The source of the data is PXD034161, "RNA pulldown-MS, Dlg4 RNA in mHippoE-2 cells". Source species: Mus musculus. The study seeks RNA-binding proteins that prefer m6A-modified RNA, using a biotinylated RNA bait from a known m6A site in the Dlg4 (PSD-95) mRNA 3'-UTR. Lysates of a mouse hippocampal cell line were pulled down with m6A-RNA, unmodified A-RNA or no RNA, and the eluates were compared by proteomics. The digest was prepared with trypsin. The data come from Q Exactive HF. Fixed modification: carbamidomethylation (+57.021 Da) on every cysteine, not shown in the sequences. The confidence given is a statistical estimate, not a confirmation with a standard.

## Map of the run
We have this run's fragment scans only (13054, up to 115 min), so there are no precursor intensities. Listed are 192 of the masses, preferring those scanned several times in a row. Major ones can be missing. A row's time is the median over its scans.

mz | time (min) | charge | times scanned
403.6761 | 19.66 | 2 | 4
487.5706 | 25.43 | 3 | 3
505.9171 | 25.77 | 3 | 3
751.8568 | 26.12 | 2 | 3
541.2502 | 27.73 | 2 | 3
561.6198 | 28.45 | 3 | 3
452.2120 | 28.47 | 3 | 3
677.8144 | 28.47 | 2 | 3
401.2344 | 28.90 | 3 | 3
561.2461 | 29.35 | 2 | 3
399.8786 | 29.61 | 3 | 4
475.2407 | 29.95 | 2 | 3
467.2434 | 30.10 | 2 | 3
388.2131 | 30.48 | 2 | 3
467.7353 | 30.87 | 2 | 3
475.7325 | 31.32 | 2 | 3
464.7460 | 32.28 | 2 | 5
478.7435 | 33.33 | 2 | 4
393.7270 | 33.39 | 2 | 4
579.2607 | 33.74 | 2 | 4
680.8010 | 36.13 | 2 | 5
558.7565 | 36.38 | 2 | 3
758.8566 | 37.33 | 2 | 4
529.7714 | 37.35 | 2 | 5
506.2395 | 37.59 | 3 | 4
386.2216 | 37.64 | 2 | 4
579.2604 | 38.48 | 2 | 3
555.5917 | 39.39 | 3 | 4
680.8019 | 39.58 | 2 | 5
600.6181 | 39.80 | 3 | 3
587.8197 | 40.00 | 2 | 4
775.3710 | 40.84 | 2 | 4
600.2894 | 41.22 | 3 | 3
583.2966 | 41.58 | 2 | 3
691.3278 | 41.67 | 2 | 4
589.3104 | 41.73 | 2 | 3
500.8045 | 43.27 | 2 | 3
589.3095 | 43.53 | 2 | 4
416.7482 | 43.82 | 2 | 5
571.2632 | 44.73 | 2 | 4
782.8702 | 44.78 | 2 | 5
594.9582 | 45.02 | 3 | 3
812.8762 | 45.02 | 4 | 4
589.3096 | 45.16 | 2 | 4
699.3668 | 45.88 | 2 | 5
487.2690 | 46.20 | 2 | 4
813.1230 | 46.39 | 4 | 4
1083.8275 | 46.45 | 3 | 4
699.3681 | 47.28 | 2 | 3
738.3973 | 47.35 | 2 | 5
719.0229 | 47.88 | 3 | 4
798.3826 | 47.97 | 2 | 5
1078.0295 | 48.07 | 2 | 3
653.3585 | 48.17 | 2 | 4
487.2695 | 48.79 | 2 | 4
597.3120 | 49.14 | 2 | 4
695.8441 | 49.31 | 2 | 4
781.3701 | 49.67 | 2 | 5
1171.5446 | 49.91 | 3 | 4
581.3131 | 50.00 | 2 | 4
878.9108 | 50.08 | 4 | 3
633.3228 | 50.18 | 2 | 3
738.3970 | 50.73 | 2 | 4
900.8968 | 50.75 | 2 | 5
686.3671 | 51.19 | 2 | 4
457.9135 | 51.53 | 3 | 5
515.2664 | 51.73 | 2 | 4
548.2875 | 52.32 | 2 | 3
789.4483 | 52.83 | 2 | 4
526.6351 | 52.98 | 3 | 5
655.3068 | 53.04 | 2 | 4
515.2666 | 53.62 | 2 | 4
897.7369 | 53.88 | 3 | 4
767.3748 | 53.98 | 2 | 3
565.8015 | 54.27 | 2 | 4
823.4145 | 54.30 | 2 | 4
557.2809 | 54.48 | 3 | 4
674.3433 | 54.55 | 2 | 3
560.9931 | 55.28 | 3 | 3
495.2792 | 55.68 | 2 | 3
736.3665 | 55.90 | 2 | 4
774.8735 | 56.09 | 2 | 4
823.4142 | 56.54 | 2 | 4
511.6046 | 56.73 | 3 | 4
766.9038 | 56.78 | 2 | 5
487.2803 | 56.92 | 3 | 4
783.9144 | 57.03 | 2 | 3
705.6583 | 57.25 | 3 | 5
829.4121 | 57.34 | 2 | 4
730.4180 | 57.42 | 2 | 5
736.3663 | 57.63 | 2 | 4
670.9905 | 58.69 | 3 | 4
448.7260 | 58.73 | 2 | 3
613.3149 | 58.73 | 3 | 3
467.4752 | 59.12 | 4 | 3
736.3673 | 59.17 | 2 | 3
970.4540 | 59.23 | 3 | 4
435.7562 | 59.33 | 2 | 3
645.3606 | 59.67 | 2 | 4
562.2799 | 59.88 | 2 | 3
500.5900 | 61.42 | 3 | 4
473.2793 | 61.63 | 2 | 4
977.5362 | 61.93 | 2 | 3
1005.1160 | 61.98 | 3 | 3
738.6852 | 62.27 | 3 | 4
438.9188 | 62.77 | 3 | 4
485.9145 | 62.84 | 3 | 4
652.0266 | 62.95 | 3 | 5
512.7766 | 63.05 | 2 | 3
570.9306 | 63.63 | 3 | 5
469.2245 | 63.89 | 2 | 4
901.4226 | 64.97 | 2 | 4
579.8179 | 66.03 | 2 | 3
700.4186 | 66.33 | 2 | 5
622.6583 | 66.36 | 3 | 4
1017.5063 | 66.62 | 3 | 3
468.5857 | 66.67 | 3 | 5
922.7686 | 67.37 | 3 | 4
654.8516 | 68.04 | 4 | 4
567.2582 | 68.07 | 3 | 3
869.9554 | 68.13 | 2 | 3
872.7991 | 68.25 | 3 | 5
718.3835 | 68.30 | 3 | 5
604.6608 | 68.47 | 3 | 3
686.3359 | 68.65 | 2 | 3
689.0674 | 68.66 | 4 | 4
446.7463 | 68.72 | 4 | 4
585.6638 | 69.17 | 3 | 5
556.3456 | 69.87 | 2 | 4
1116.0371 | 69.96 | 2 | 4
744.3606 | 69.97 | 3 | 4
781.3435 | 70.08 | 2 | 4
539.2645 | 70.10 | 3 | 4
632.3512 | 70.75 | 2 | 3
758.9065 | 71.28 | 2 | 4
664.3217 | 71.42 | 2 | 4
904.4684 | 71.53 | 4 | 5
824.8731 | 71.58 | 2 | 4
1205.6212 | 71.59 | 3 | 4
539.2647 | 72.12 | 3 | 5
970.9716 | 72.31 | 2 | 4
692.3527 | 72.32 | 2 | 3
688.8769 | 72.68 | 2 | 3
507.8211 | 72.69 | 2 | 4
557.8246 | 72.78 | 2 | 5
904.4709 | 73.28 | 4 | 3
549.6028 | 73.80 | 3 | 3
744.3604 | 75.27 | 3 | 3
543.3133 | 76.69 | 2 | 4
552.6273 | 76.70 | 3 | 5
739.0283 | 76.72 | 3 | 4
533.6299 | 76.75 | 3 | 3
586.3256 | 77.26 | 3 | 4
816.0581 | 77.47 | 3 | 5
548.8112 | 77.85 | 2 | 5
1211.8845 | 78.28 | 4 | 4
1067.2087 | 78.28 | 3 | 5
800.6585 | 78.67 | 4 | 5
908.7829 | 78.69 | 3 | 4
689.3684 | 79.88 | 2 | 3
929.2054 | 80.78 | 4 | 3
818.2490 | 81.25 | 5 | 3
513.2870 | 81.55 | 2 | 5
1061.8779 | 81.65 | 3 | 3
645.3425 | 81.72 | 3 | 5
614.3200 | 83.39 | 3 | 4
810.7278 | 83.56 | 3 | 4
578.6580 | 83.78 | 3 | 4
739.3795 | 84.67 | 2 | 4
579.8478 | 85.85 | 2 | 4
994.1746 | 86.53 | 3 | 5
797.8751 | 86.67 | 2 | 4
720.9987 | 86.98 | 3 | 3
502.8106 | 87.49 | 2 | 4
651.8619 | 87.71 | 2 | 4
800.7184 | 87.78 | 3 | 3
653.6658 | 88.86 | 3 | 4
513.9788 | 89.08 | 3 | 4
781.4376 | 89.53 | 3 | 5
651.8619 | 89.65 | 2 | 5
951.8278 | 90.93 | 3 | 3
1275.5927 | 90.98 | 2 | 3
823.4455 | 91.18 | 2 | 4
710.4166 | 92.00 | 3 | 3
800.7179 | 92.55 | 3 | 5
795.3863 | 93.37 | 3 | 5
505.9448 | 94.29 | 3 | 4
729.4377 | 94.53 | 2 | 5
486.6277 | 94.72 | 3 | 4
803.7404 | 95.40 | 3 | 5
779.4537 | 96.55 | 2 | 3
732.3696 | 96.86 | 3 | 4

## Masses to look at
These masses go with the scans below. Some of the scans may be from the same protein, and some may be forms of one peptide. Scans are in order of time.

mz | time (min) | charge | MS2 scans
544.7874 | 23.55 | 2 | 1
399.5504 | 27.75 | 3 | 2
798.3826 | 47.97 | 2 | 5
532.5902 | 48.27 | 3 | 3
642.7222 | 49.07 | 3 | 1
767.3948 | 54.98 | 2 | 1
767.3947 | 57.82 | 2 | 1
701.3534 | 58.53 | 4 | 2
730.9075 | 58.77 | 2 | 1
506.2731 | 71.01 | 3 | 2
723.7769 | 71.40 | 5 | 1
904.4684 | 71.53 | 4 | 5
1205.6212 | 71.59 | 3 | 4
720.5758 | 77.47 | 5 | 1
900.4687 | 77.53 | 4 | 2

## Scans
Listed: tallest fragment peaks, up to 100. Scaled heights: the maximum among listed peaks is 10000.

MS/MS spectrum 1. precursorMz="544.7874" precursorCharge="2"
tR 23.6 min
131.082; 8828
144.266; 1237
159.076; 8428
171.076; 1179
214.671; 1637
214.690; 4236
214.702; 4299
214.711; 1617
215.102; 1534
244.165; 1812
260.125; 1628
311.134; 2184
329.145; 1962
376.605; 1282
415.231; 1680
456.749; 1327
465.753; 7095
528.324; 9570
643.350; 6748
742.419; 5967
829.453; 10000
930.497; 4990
Candidates, best first: {"SATSVDQRPK": "confident, 99%"}
Ions assigned: a2 = 131.082; b2 = 159.076; VD internal = 215.102; y2 = 244.165; b3 = 260.125; b4-H2O = 329.145; y7++ = 415.231; y8-H2O++ = 456.749; y8++ = 465.753; y4 = 528.324; y5 = 643.350; y6 = 742.419; y7 = 829.453; y8 = 930.497

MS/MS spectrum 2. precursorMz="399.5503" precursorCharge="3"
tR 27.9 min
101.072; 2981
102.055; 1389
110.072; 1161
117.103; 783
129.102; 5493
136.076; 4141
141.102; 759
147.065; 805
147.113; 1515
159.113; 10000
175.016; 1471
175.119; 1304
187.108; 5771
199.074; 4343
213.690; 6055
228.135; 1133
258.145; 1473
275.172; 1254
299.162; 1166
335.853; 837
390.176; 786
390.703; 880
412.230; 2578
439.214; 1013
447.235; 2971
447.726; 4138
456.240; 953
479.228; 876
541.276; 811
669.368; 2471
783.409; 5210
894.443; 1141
Candidates, best first: {"VSVQNGSIHQK": "confident, 99%"}
Ions assigned: immonium Q = 101.072; immonium H = 110.072; y1-H2O = 129.102; y1 = 147.113; a2 = 159.113; b2 = 187.108; VQ internal = 228.135; y2-NH3 = 258.145; y2 = 275.172; y3 = 412.230; y8-H2O++ = 447.235; y8-NH3++ = 447.726; y8++ = 456.240; y6 = 669.368; y7 = 783.409; y8-NH3 = 894.443

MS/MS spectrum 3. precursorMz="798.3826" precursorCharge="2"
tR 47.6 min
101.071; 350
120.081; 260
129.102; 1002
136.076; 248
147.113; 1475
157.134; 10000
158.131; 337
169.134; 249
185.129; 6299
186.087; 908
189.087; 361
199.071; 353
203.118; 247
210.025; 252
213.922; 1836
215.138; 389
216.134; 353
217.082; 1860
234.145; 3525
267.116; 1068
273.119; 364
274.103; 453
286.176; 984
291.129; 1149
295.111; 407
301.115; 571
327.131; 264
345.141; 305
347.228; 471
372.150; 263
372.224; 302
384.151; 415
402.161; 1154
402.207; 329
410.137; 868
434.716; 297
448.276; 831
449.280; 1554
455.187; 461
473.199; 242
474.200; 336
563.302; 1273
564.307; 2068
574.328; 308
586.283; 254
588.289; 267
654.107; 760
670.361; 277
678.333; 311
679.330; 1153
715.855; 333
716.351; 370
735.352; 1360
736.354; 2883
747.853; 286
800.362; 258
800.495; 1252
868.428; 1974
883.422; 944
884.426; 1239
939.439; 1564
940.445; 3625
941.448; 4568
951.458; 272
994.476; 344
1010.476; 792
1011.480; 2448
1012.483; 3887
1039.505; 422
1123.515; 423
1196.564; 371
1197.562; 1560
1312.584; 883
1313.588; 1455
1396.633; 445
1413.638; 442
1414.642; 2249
Candidates, best first: {"AITDGQAGFGN[+0.9840]DTLSK": "confident, 99%"}
Ions assigned: immonium Q = 101.071; immonium F = 120.081; y1-H2O = 129.102; y1 = 147.113; a2 = 157.134; b2 = 185.129; y2-H2O = 216.134; y2 = 234.145; TDG internal = 274.103; b3 = 286.176; DGQ internal = 301.115; y3 = 347.228; DGQA internal = 372.150; TDGQ internal = 402.161; y4 = 448.276; y5 = 563.302; b6 = 586.283; y6 = 678.333; y7 = 735.352; y9 = 939.439; y10 = 1010.476

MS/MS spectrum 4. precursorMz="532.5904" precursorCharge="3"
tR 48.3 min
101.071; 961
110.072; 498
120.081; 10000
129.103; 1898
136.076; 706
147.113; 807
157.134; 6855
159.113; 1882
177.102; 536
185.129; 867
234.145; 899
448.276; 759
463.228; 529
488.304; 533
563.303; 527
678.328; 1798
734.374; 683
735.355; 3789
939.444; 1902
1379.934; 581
Same neutral mass as scan 3, in a different charge state. Shared peaks include that scan's b2, y1, y2, y4, y5, y6, y7 and y9.
Candidates, best first: {"AITDGQAGFGN[+0.9840]DTLSK": "confident, 98%"}
Ions assigned: immonium Q = 101.071; immonium F = 120.081; y1-H2O = 129.103; y1 = 147.113; a2 = 157.134; b2 = 185.129; y2 = 234.145; y4 = 448.276; y5 = 563.303; y6 = 678.328; y7 = 735.355; y9 = 939.444

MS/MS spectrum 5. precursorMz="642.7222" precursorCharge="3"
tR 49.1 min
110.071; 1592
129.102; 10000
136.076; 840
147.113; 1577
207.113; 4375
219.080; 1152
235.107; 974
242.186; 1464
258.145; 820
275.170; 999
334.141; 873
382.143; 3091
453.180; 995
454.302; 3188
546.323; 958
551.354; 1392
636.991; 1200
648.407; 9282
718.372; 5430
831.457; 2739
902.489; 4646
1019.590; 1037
Candidates, best first: {"LKPKGNVGIGGSAVPPPPIK": "probable, 90%"}
Ions assigned: y1-H2O = 129.102; y1 = 147.113; b2 = 242.186; SAV internal = 258.145; y4 = 454.302; y5 = 551.354; y6 = 648.407; y11 = 1019.590

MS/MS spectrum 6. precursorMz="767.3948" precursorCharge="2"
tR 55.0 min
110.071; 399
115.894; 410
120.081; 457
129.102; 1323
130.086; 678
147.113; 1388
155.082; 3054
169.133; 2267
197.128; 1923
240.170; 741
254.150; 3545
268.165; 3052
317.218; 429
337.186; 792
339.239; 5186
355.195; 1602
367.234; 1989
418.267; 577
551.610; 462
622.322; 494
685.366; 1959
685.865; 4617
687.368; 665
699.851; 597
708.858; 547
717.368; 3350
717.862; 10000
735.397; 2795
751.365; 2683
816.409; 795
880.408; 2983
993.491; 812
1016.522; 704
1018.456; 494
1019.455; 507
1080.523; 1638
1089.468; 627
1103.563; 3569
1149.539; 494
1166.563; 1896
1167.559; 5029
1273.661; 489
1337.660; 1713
Candidates, best first: {"VPGISSIEQ[+0.9840]GM[+15.9949]TGLK": "confident, 99%"}
Ions assigned: y1-H2O = 129.102; y1-NH3 = 130.086; y1 = 147.113; PG internal = 155.082; a2 = 169.133; b2 = 197.128; b3 = 254.150; PGI internal = 268.165; y3 = 317.218; a4 = 339.239; PGIS internal = 355.195; b4 = 367.234; y4 = 418.267; y6 = 622.322; y14-CH4SO++ = 685.865; y7-CH4SO = 687.368; y14-H2O++ = 708.858; y14++ = 717.862; precursor-CH4SO++ = 735.397; y7 = 751.365; y8-CH4SO = 816.409; y8 = 880.408; y9 = 993.491; y10-CH4SO = 1016.522; y10 = 1080.523; y11-CH4SO = 1103.563; y11-H2O = 1149.539; y11 = 1167.559; y13-CH4SO = 1273.661; y13 = 1337.660

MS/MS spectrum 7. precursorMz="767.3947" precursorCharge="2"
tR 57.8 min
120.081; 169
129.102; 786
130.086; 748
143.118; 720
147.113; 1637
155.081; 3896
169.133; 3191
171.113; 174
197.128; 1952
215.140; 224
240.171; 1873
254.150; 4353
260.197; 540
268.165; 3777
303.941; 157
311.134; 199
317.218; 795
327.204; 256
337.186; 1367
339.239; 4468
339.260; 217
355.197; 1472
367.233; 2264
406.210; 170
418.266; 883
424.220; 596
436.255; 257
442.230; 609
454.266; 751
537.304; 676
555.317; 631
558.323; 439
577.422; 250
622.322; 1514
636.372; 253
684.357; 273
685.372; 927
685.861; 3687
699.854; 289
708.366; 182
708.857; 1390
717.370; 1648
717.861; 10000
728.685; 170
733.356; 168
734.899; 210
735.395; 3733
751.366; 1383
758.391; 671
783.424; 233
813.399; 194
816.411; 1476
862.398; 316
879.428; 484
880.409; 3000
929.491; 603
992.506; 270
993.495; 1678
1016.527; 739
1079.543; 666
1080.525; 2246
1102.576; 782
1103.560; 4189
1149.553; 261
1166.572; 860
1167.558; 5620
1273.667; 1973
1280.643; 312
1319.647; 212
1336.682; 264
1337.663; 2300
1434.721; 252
Same precursor as scan 6, but 3 min later. Recurring here: scan 6's y6, y7, y8, y9, y10, y11, y13 and y14++.
Candidates, best first: {"VPGISSIEQ[+0.9840]GM[+15.9949]TGLK": "confident, 99%"}
Ions assigned: y1-H2O = 129.102; y1-NH3 = 130.086; GI-CO internal = 143.118; y1 = 147.113; PG internal = 155.081; a2 = 169.133; GI internal = 171.113; b2 = 197.128; b3 = 254.150; y2 = 260.197; PGI internal = 268.165; y3 = 317.218; a4 = 339.239; PGIS internal = 355.197; b4 = 367.233; y4 = 418.266; b5-H2O = 436.255; PGISS internal = 442.230; b5 = 454.266; PGISSI internal = 555.317; y6-CH4SO = 558.323; y6 = 622.322; b7-H2O = 636.372; y14-CH4SO++ = 685.861; y14-H2O++ = 708.857; y14++ = 717.861; y7-H2O = 733.356; precursor-CH4SO++ = 735.395; y7 = 751.366; precursor-H2O++ = 758.391; b8 = 783.424; y8-CH4SO = 816.411; y8-H2O = 862.398; y8 = 880.409; y9-CH4SO = 929.491; y9 = 993.495; y10-CH4SO = 1016.527; y10 = 1080.525; y11-CH4SO = 1103.560; y11-H2O = 1149.553; y11 = 1167.558; y13-CH4SO = 1273.667; y12 = 1280.643; y13-H2O = 1319.647; y13 = 1337.663; y14 = 1434.721

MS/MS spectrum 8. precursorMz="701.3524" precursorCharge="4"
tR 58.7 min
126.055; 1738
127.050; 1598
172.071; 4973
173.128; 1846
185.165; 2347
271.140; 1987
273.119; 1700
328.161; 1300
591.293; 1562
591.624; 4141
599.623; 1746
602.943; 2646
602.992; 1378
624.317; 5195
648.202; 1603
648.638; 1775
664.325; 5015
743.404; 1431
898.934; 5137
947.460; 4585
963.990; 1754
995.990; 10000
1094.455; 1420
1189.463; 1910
Candidates, best first: {"GNVGIGGSAVPPPPIKHN[+0.9840]M[+15.9949]NIGTWDEK": "unlikely, 25%", "GNVGIGGSAVPPPPIKHNM[+15.9949]N[+0.9840]IGTWDEK": "unlikely, 25%"}
Ions assigned (best match): b2 = 172.071; b3 = 271.140; GGSA internal = 273.119; b4 = 328.161; y15+++ = 599.623; y17+++ = 664.325; y15++ = 898.934; y16++ = 947.460; y17-CH4SO++ = 963.990; y17++ = 995.990

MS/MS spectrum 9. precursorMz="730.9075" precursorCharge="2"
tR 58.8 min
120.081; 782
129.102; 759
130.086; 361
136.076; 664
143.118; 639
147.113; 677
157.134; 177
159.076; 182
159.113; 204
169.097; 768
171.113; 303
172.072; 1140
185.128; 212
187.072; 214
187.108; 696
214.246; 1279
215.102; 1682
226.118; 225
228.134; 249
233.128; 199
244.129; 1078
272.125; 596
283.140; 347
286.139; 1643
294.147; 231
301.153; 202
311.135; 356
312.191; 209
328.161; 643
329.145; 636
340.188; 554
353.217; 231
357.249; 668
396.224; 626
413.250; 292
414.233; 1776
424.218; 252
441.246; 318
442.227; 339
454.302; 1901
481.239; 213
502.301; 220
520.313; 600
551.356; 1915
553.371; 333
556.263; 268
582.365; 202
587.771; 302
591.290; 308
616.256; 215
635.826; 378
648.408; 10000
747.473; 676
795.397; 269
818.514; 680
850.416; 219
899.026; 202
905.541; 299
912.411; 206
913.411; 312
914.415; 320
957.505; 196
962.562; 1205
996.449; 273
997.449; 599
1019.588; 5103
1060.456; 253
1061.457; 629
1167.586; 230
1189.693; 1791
Relative to scan 5, this peptide measures about 465.34 Da lighter. Shared peaks include scan 5's y1, y4, y5, y6 and y11.
Candidates, best first: {"GN[+0.9840]VGIGGSAVPPPPIK": "likely, 75%"}
Ions assigned: y1-H2O = 129.102; y1-NH3 = 130.086; GI-CO internal = 143.118; y1 = 147.113; SA internal = 159.076; GI internal = 171.113; N[+0.9840]V-CO internal = 187.108; N[+0.9840]V internal = 215.102; GIG internal = 228.134; a3 = 244.129; b3 = 272.125; b4-H2O = 311.135; b4 = 329.145; y3 = 357.249; a5 = 414.233; b5-H2O = 424.218; b5 = 442.227; y4 = 454.302; b6-H2O = 481.239; PPPPI internal = 502.301; y5 = 551.356; y6 = 648.408; y7 = 747.473; b10-H2O = 795.397; y8 = 818.514; y9 = 905.541; y10 = 962.562; y11 = 1019.588; y13 = 1189.693

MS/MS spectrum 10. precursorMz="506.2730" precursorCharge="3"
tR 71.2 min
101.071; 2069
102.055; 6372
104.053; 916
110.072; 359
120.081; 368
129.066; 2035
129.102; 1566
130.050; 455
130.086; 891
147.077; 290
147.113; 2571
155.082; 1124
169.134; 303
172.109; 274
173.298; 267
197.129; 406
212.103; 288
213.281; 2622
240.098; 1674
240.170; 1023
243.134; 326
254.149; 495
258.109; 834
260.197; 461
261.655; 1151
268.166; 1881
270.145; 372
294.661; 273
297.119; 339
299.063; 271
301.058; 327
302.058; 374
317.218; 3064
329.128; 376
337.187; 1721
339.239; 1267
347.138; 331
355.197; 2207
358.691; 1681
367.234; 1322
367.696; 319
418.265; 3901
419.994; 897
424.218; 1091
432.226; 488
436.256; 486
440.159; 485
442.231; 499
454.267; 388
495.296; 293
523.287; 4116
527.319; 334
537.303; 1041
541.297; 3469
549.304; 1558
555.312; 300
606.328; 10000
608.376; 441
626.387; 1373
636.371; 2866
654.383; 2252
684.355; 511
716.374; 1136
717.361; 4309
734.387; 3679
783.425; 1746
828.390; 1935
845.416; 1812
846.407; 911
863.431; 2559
Relative to scan 7, this peptide measures about 16.98 Da lighter. Recurring here: scan 7's b3, b4, b5, b8, y1, y2, y3 and y4. Moved by the same mass: scan 7's y7 to 734.387, y8 to 863.431.
Candidates, best first: {"VPGISSIEQGMTGLK": "confident, 98%"}
Ions assigned: immonium Q = 101.071; immonium E = 102.055; immonium M = 104.053; y1-H2O = 129.102; y1-NH3 = 130.086; y1 = 147.113; PG internal = 155.082; a2 = 169.134; b2 = 197.129; EQ-H2O internal = 240.098; IE internal = 243.134; b3 = 254.149; EQ internal = 258.109; y2 = 260.197; PGI internal = 268.166; y6-H2O++ = 294.661; y3 = 317.218; a4 = 339.239; GMTG internal = 347.138; PGIS internal = 355.197; y7-H2O++ = 358.691; b4 = 367.234; y7++ = 367.696; y4 = 418.265; b5-H2O = 436.256; PGISS internal = 442.231; b5 = 454.267; b6-H2O = 523.287; b6 = 541.297; y5 = 549.304; PGISSI internal = 555.312; y6 = 606.328; a7 = 626.387; b7-H2O = 636.371; b7 = 654.383; y7-H2O = 716.374; y7-NH3 = 717.361; y7 = 734.387; b8 = 783.425; y8-H2O = 845.416; y8-NH3 = 846.407; y8 = 863.431

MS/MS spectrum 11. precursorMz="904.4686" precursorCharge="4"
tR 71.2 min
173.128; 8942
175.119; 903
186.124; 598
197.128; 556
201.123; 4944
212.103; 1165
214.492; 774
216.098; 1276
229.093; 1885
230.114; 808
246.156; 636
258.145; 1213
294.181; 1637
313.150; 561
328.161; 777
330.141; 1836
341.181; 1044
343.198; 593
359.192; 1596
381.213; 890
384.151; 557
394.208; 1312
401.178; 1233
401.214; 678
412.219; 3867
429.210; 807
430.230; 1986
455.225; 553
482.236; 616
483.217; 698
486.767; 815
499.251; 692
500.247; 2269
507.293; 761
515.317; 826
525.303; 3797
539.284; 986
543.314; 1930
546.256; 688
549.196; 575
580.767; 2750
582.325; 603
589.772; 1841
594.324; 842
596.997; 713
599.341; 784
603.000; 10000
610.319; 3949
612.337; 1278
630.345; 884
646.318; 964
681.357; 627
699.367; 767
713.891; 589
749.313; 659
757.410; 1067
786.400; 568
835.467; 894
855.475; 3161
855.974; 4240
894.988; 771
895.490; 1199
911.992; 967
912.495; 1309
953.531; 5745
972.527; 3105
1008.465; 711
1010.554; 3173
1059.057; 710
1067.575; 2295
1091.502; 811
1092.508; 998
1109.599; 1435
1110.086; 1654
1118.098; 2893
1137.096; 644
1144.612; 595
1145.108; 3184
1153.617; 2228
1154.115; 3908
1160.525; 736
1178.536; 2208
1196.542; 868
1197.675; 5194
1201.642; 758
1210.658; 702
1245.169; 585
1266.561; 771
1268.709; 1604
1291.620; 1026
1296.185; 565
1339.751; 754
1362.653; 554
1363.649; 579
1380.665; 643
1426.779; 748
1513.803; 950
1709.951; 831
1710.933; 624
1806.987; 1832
Candidates, best first: {"TVGTALSSSGM[+15.9949]TSIATNNVPPVSSAAPKPTSWAAIAR": "confident, 99%"}
Ions assigned: a2 = 173.128; y1 = 175.119; VP internal = 197.128; b2 = 201.123; GTA-H2O internal = 212.103; TN internal = 216.098; NN internal = 229.093; GTA internal = 230.114; y2 = 246.156; b3 = 258.145; VPP internal = 294.181; NNV internal = 328.161; TNN internal = 330.141; b4-H2O = 341.181; GTAL internal = 343.198; b4 = 359.192; PPVS internal = 381.213; ATNN internal = 401.178; b5-H2O = 412.219; TNNV internal = 429.210; b5 = 430.230; y9++ = 486.767; a6 = 515.317; b6-H2O = 525.303; PPVSSA internal = 539.284; b6 = 543.314; y11++ = 599.341; y18+++ = 603.000; b7-H2O = 612.337; b7 = 630.345; b8-H2O = 699.367; y14++ = 713.891; y15++ = 757.410; b9-H2O = 786.400; y17++ = 855.475; y17++ iso1 = 855.974; y18-H2O++ = 894.988; y18-NH3++ = 895.490; y19++ = 953.531; y9 = 972.527; b11 = 1008.465; y20++ = 1010.554; y21-NH3++ = 1059.057; y21++ = 1067.575; b12-H2O = 1091.502; b12-H2O iso1 = 1092.508; y22++ = 1118.098; y23-H2O++ = 1144.612; y23-NH3++ = 1145.108; y23++ = 1153.617; y23++ iso1 = 1154.115; b13-H2O = 1178.536; b13 = 1196.542; y11 = 1197.675; y24-NH3++ = 1201.642; y25-NH3++ = 1245.169; y12 = 1268.709; b14-H2O = 1291.620; y13 = 1339.751; b15-H2O = 1362.653; b15-H2O iso1 = 1363.649; b15 = 1380.665; y14 = 1426.779; y15 = 1513.803; y18 = 1806.987

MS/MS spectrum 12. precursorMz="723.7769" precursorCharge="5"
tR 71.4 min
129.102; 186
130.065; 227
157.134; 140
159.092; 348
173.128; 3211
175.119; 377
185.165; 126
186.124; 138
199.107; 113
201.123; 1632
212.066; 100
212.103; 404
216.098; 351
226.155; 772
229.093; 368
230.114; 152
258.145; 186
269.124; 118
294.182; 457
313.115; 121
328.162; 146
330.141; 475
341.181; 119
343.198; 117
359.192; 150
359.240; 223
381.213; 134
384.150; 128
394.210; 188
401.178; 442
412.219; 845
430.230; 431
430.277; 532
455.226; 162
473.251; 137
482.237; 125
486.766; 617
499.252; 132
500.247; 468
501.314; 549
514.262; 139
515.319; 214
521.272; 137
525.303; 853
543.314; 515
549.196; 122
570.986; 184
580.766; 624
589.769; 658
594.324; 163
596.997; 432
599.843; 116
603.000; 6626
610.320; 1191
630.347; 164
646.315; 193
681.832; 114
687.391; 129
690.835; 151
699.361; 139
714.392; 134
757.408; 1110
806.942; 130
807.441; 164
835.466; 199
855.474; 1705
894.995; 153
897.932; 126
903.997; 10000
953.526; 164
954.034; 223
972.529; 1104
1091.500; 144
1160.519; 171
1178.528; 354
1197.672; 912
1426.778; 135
The same neutral mass as scan 11, at another charge and at about the same time. Shared peaks include scan 11's y9, y9++, y11, y14, y15++, y17++, y18+++ and y19++.
Candidates, best first: {"TVGTALSSSGM[+15.9949]TSIATNNVPPVSSAAPKPTSWAAIAR": "confident, 99%"}
Ions assigned: immonium W = 159.092; a2 = 173.128; y1 = 175.119; PT internal = 199.107; b2 = 201.123; GTA-H2O internal = 212.103; TN internal = 216.098; PK internal = 226.155; NN internal = 229.093; GTA internal = 230.114; b3 = 258.145; VPP internal = 294.182; NNV internal = 328.162; TNN internal = 330.141; b4-H2O = 341.181; GTAL internal = 343.198; b4 = 359.192; y3 = 359.240; PPVS internal = 381.213; ATNN internal = 401.178; b5-H2O = 412.219; b5 = 430.230; y4 = 430.277; y9++ = 486.766; y5 = 501.314; a6 = 515.319; b6-H2O = 525.303; b6 = 543.314; y18+++ = 603.000; b7 = 630.347; y6 = 687.391; b8-H2O = 699.361; y15++ = 757.408; y16++ = 806.942; y16++ iso1 = 807.441; y17++ = 855.474; y18-H2O++ = 894.995; y18++ = 903.997; y19++ = 953.526; y19++ iso1 = 954.034; y9 = 972.529; b12-H2O = 1091.500; b13-H2O = 1178.528; y11 = 1197.672; y14 = 1426.778

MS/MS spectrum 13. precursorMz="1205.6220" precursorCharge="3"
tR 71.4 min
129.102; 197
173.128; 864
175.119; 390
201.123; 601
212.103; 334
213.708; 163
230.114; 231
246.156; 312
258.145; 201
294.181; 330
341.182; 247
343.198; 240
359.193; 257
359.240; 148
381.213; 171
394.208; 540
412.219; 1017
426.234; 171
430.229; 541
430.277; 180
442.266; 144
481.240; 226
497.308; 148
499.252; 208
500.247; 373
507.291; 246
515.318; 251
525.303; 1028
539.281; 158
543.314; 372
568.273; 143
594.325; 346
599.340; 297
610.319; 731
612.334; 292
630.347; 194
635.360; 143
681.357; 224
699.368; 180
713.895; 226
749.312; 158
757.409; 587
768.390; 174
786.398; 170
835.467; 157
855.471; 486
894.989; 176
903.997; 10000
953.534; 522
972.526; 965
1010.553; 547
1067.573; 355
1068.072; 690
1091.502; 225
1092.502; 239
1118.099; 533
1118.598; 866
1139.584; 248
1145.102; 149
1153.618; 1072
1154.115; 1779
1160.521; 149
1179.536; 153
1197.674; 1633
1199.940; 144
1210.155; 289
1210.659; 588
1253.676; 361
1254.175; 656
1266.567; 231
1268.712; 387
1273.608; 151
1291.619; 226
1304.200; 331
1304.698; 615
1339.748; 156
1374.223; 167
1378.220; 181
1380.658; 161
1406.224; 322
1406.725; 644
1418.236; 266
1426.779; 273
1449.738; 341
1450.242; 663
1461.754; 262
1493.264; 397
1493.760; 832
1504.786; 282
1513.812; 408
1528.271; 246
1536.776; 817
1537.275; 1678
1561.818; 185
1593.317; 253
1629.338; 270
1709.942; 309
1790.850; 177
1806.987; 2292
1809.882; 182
The same neutral mass as scan 11, in a different charge state and at about the same time. Shared peaks include scan 11's y15++, y17++, y18, y19++, y20++, y21++, y22++ and y23++.
Candidates, best first: {"TVGTALSSSGM[+15.9949]TSIATNNVPPVSSAAPKPTSWAAIAR": "confident, 99%"}
Ions assigned: a2 = 173.128; y1 = 175.119; b2 = 201.123; GTA-H2O internal = 212.103; GTA internal = 230.114; y2 = 246.156; b3 = 258.145; VPP internal = 294.181; b4-H2O = 341.182; GTAL internal = 343.198; b4 = 359.193; y3 = 359.240; PPVS internal = 381.213; b5-H2O = 412.219; b5 = 430.229; y4 = 430.277; a6 = 515.318; b6-H2O = 525.303; PPVSSA internal = 539.281; b6 = 543.314; y11++ = 599.340; b7-H2O = 612.334; b7 = 630.347; b8-H2O = 699.368; y14++ = 713.895; y15++ = 757.409; b9-H2O = 786.398; y17++ = 855.471; y18-H2O++ = 894.989; y18++ = 903.997; y19++ = 953.534; y9 = 972.526; y20++ = 1010.553; y21++ = 1067.573; y21++ iso1 = 1068.072; b12-H2O = 1091.502; b12-H2O iso1 = 1092.502; y22++ = 1118.099; y22++ iso1 = 1118.598; y23-NH3++ = 1145.102; y23++ = 1153.618; y23++ iso1 = 1154.115; y11 = 1197.674; precursor-NH3+++ = 1199.940; y24++ = 1210.155; y24++ iso1 = 1210.659; y25++ = 1253.676; y25++ iso1 = 1254.175; y12 = 1268.712; b14-H2O = 1291.619; y26++ = 1304.200; y26++ iso1 = 1304.698; y13 = 1339.748; y28-CH4SO++ = 1374.223; b15 = 1380.658; y28++ = 1406.224; y28++ iso1 = 1406.725; y14 = 1426.779; y29++ = 1449.738; y29++ iso1 = 1450.242; y30++ = 1493.264; y30++ iso1 = 1493.760; y15 = 1513.812; y31-NH3++ = 1528.271; y31++ = 1536.776; y31++ iso1 = 1537.275; y17 = 1709.942; b19-H2O = 1790.850; y18 = 1806.987

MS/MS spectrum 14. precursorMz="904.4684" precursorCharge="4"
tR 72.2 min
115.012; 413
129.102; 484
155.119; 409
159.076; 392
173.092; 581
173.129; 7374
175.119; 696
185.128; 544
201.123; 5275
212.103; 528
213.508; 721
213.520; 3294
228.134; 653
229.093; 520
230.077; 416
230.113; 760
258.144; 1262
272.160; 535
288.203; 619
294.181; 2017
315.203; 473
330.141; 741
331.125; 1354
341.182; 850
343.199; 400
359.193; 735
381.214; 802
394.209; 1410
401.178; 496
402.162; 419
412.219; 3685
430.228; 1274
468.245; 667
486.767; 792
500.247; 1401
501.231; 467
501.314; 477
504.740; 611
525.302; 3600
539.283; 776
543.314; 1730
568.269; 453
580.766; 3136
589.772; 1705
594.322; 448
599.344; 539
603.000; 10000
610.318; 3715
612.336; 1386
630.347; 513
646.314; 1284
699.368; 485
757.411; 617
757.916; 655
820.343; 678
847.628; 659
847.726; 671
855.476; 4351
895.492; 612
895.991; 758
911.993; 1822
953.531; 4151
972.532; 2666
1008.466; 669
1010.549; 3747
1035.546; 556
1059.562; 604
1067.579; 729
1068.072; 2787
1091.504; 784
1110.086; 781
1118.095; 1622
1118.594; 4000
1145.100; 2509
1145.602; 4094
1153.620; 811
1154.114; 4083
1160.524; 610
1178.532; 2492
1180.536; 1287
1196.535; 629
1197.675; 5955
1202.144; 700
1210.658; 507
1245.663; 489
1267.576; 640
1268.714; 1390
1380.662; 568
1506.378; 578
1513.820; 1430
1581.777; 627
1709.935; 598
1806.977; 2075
The same neutral mass as scan 13, in a different charge state. Recurring here: that scan's y17, y17++, y18, y19++, y20++, y21++, y22++ and y23++.
Candidates, best first: {"TVGTALSSSGM[+15.9949]TSIATNNVPPVSSAAPKPTSWAAIAR": "confident, 99%"}
Ions assigned: GT internal = 159.076; TA internal = 173.092; a2 = 173.129; y1 = 175.119; AL internal = 185.128; b2 = 201.123; GTA-H2O internal = 212.103; NN internal = 229.093; GTA internal = 230.113; b3 = 258.144; ALS internal = 272.160; VPP internal = 294.181; TNN internal = 330.141; b4-H2O = 341.182; GTAL internal = 343.199; b4 = 359.193; PPVS internal = 381.214; ATNN internal = 401.178; b5-H2O = 412.219; b5 = 430.228; PPVSS internal = 468.245; y9++ = 486.767; y5 = 501.314; b6-H2O = 525.302; PPVSSA internal = 539.283; b6 = 543.314; y11++ = 599.344; y18+++ = 603.000; b7-H2O = 612.336; b7 = 630.347; b8-H2O = 699.368; y15++ = 757.411; y15++ iso1 = 757.916; y17++ = 855.476; y18-NH3++ = 895.492; y18-NH3++ iso1 = 895.991; y19++ = 953.531; y9 = 972.532; b11 = 1008.466; y20++ = 1010.549; y21++ = 1067.579; b12-H2O = 1091.504; y22++ = 1118.095; y22++ iso1 = 1118.594; y23-NH3++ = 1145.100; y23-NH3++ iso1 = 1145.602; y23++ = 1153.620; b13-H2O = 1178.532; b13 = 1196.535; y11 = 1197.675; y12 = 1268.714; b15 = 1380.662; y15 = 1513.820; y17 = 1709.935; y18 = 1806.977

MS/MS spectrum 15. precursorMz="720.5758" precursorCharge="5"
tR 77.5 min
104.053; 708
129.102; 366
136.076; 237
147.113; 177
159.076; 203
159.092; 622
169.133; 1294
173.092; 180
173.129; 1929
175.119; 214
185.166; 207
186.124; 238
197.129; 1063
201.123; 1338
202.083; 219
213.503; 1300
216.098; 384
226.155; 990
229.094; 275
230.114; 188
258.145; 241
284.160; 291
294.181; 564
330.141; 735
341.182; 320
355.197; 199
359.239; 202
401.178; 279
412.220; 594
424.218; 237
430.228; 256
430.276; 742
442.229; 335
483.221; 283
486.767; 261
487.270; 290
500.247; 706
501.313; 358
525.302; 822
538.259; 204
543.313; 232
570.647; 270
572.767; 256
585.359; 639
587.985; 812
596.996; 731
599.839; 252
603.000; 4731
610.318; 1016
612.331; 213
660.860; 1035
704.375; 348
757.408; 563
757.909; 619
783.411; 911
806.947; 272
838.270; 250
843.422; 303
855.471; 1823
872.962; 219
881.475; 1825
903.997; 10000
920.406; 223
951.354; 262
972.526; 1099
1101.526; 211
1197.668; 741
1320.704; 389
Relative to scan 13, the neutral mass is about 16.00 Da lighter. The peaks in common include scan 13's y1, y3, y4, y9, y11, y15++, y17++ and y18++.
Candidates, best first: {"TVGTALSSSGMTSIATNNVPPVSSAAPKPTSWAAIAR": "probable, 90%"}
Ions assigned: immonium M = 104.053; GT internal = 159.076; immonium W = 159.092; VP-CO internal = 169.133; TA internal = 173.092; a2 = 173.129; y1 = 175.119; VP internal = 197.129; b2 = 201.123; TN internal = 216.098; PK internal = 226.155; NN internal = 229.094; GTA internal = 230.114; b3 = 258.145; PVS internal = 284.160; VPP internal = 294.181; TNN internal = 330.141; b4-H2O = 341.182; y3 = 359.239; ATNN internal = 401.178; b5-H2O = 412.220; b5 = 430.228; y4 = 430.276; PVSSA internal = 442.229; y9++ = 486.767; y9++ iso1 = 487.270; y5 = 501.313; b6-H2O = 525.302; b6 = 543.313; y17+++ = 570.647; y18+++ = 603.000; b7-H2O = 612.331; y15++ = 757.408; y15++ iso1 = 757.909; y16++ = 806.947; b10-H2O = 843.422; y17++ = 855.471; y18++ = 903.997; y9 = 972.526; y11 = 1197.668

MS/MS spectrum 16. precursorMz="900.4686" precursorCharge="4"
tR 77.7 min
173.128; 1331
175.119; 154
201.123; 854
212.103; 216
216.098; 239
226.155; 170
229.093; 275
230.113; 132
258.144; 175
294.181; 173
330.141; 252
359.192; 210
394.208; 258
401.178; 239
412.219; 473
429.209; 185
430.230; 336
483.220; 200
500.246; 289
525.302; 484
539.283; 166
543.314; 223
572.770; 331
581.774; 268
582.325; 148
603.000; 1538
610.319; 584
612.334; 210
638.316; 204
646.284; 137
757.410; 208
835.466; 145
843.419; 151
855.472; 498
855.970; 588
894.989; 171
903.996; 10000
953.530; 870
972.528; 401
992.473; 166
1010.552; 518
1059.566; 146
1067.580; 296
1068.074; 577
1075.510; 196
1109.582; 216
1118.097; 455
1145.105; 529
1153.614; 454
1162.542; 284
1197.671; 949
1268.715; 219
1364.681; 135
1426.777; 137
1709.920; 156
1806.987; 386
The same neutral mass as scan 15, at another charge and at about the same time. The peaks in common include scan 15's b6, y1, y9, y11, y15++, y17++, y18++ and y18+++.
Candidates, best first: {"TVGTALSSSGMTSIATNNVPPVSSAAPKPTSWAAIAR": "confident, 99%"}
Ions assigned: a2 = 173.128; y1 = 175.119; b2 = 201.123; GTA-H2O internal = 212.103; TN internal = 216.098; PK internal = 226.155; NN internal = 229.093; GTA internal = 230.113; b3 = 258.144; VPP internal = 294.181; TNN internal = 330.141; b4 = 359.192; ATNN internal = 401.178; b5-H2O = 412.219; TNNV internal = 429.209; b5 = 430.230; b6-H2O = 525.302; PPVSSA internal = 539.283; b6 = 543.314; y18+++ = 603.000; b7-H2O = 612.334; y15++ = 757.410; b10-H2O = 843.419; y17++ = 855.472; y17++ iso1 = 855.970; y18-H2O++ = 894.989; y18++ = 903.996; y19++ = 953.530; y9 = 972.528; b11 = 992.473; y20++ = 1010.552; y21++ = 1067.580; y21++ iso1 = 1068.074; b12-H2O = 1075.510; y22-NH3++ = 1109.582; y22++ = 1118.097; y23-NH3++ = 1145.105; y23++ = 1153.614; b13-H2O = 1162.542; y11 = 1197.671; y12 = 1268.715; b15 = 1364.681; y14 = 1426.777; y17 = 1709.920; y18 = 1806.987

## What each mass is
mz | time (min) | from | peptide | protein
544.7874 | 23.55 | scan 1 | SATSVDQRPK | Ythdf3
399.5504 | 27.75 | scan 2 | VSVQNGSIHQK | Ythdf3
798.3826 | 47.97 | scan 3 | AITDGQAGFGN[+0.9840]DTLSK | Ythdf3
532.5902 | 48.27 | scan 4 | AITDGQAGFGN[+0.9840]DTLSK | Ythdf3
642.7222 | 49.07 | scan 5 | LKPKGNVGIGGSAVPPPPIK | Ythdf3
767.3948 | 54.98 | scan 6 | VPGISSIEQ[+0.9840]GM[+15.9949]TGLK | Ythdf3
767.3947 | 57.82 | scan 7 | VPGISSIEQ[+0.9840]GM[+15.9949]TGLK | Ythdf3
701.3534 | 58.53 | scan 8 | GNVGIGGSAVPPPPIKHN[+0.9840]M[+15.9949]NIGTWDEK (only a guess) | Ythdf3, if the peptide is right
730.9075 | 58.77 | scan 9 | GN[+0.9840]VGIGGSAVPPPPIK (uncertain) | Ythdf3, if the peptide is right
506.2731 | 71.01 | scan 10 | VPGISSIEQGMTGLK | Ythdf3
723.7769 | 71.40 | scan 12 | TVGTALSSSGM[+15.9949]TSIATNNVPPVSSAAPKPTSWAAIAR | Ythdf3
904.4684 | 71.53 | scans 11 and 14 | TVGTALSSSGM[+15.9949]TSIATNNVPPVSSAAPKPTSWAAIAR | Ythdf3
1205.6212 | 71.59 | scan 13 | TVGTALSSSGM[+15.9949]TSIATNNVPPVSSAAPKPTSWAAIAR | Ythdf3
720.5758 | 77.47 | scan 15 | TVGTALSSSGMTSIATNNVPPVSSAAPKPTSWAAIAR | Ythdf3
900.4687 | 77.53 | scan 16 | TVGTALSSSGMTSIATNNVPPVSSAAPKPTSWAAIAR | Ythdf3

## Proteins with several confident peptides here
- Scans 1, 2, 3, 4, 5, 6, 7, 10, 11, 12, 13, 14, 15 and 16: 6 peptides of YTH domain-containing family protein 3 (Ythdf3, Q8BYK6). These scans cover residues 2-11, 17-27, 165-195, 207-243 and 252-271 of its 585 residues. Scans 8 and 9 may belong here too.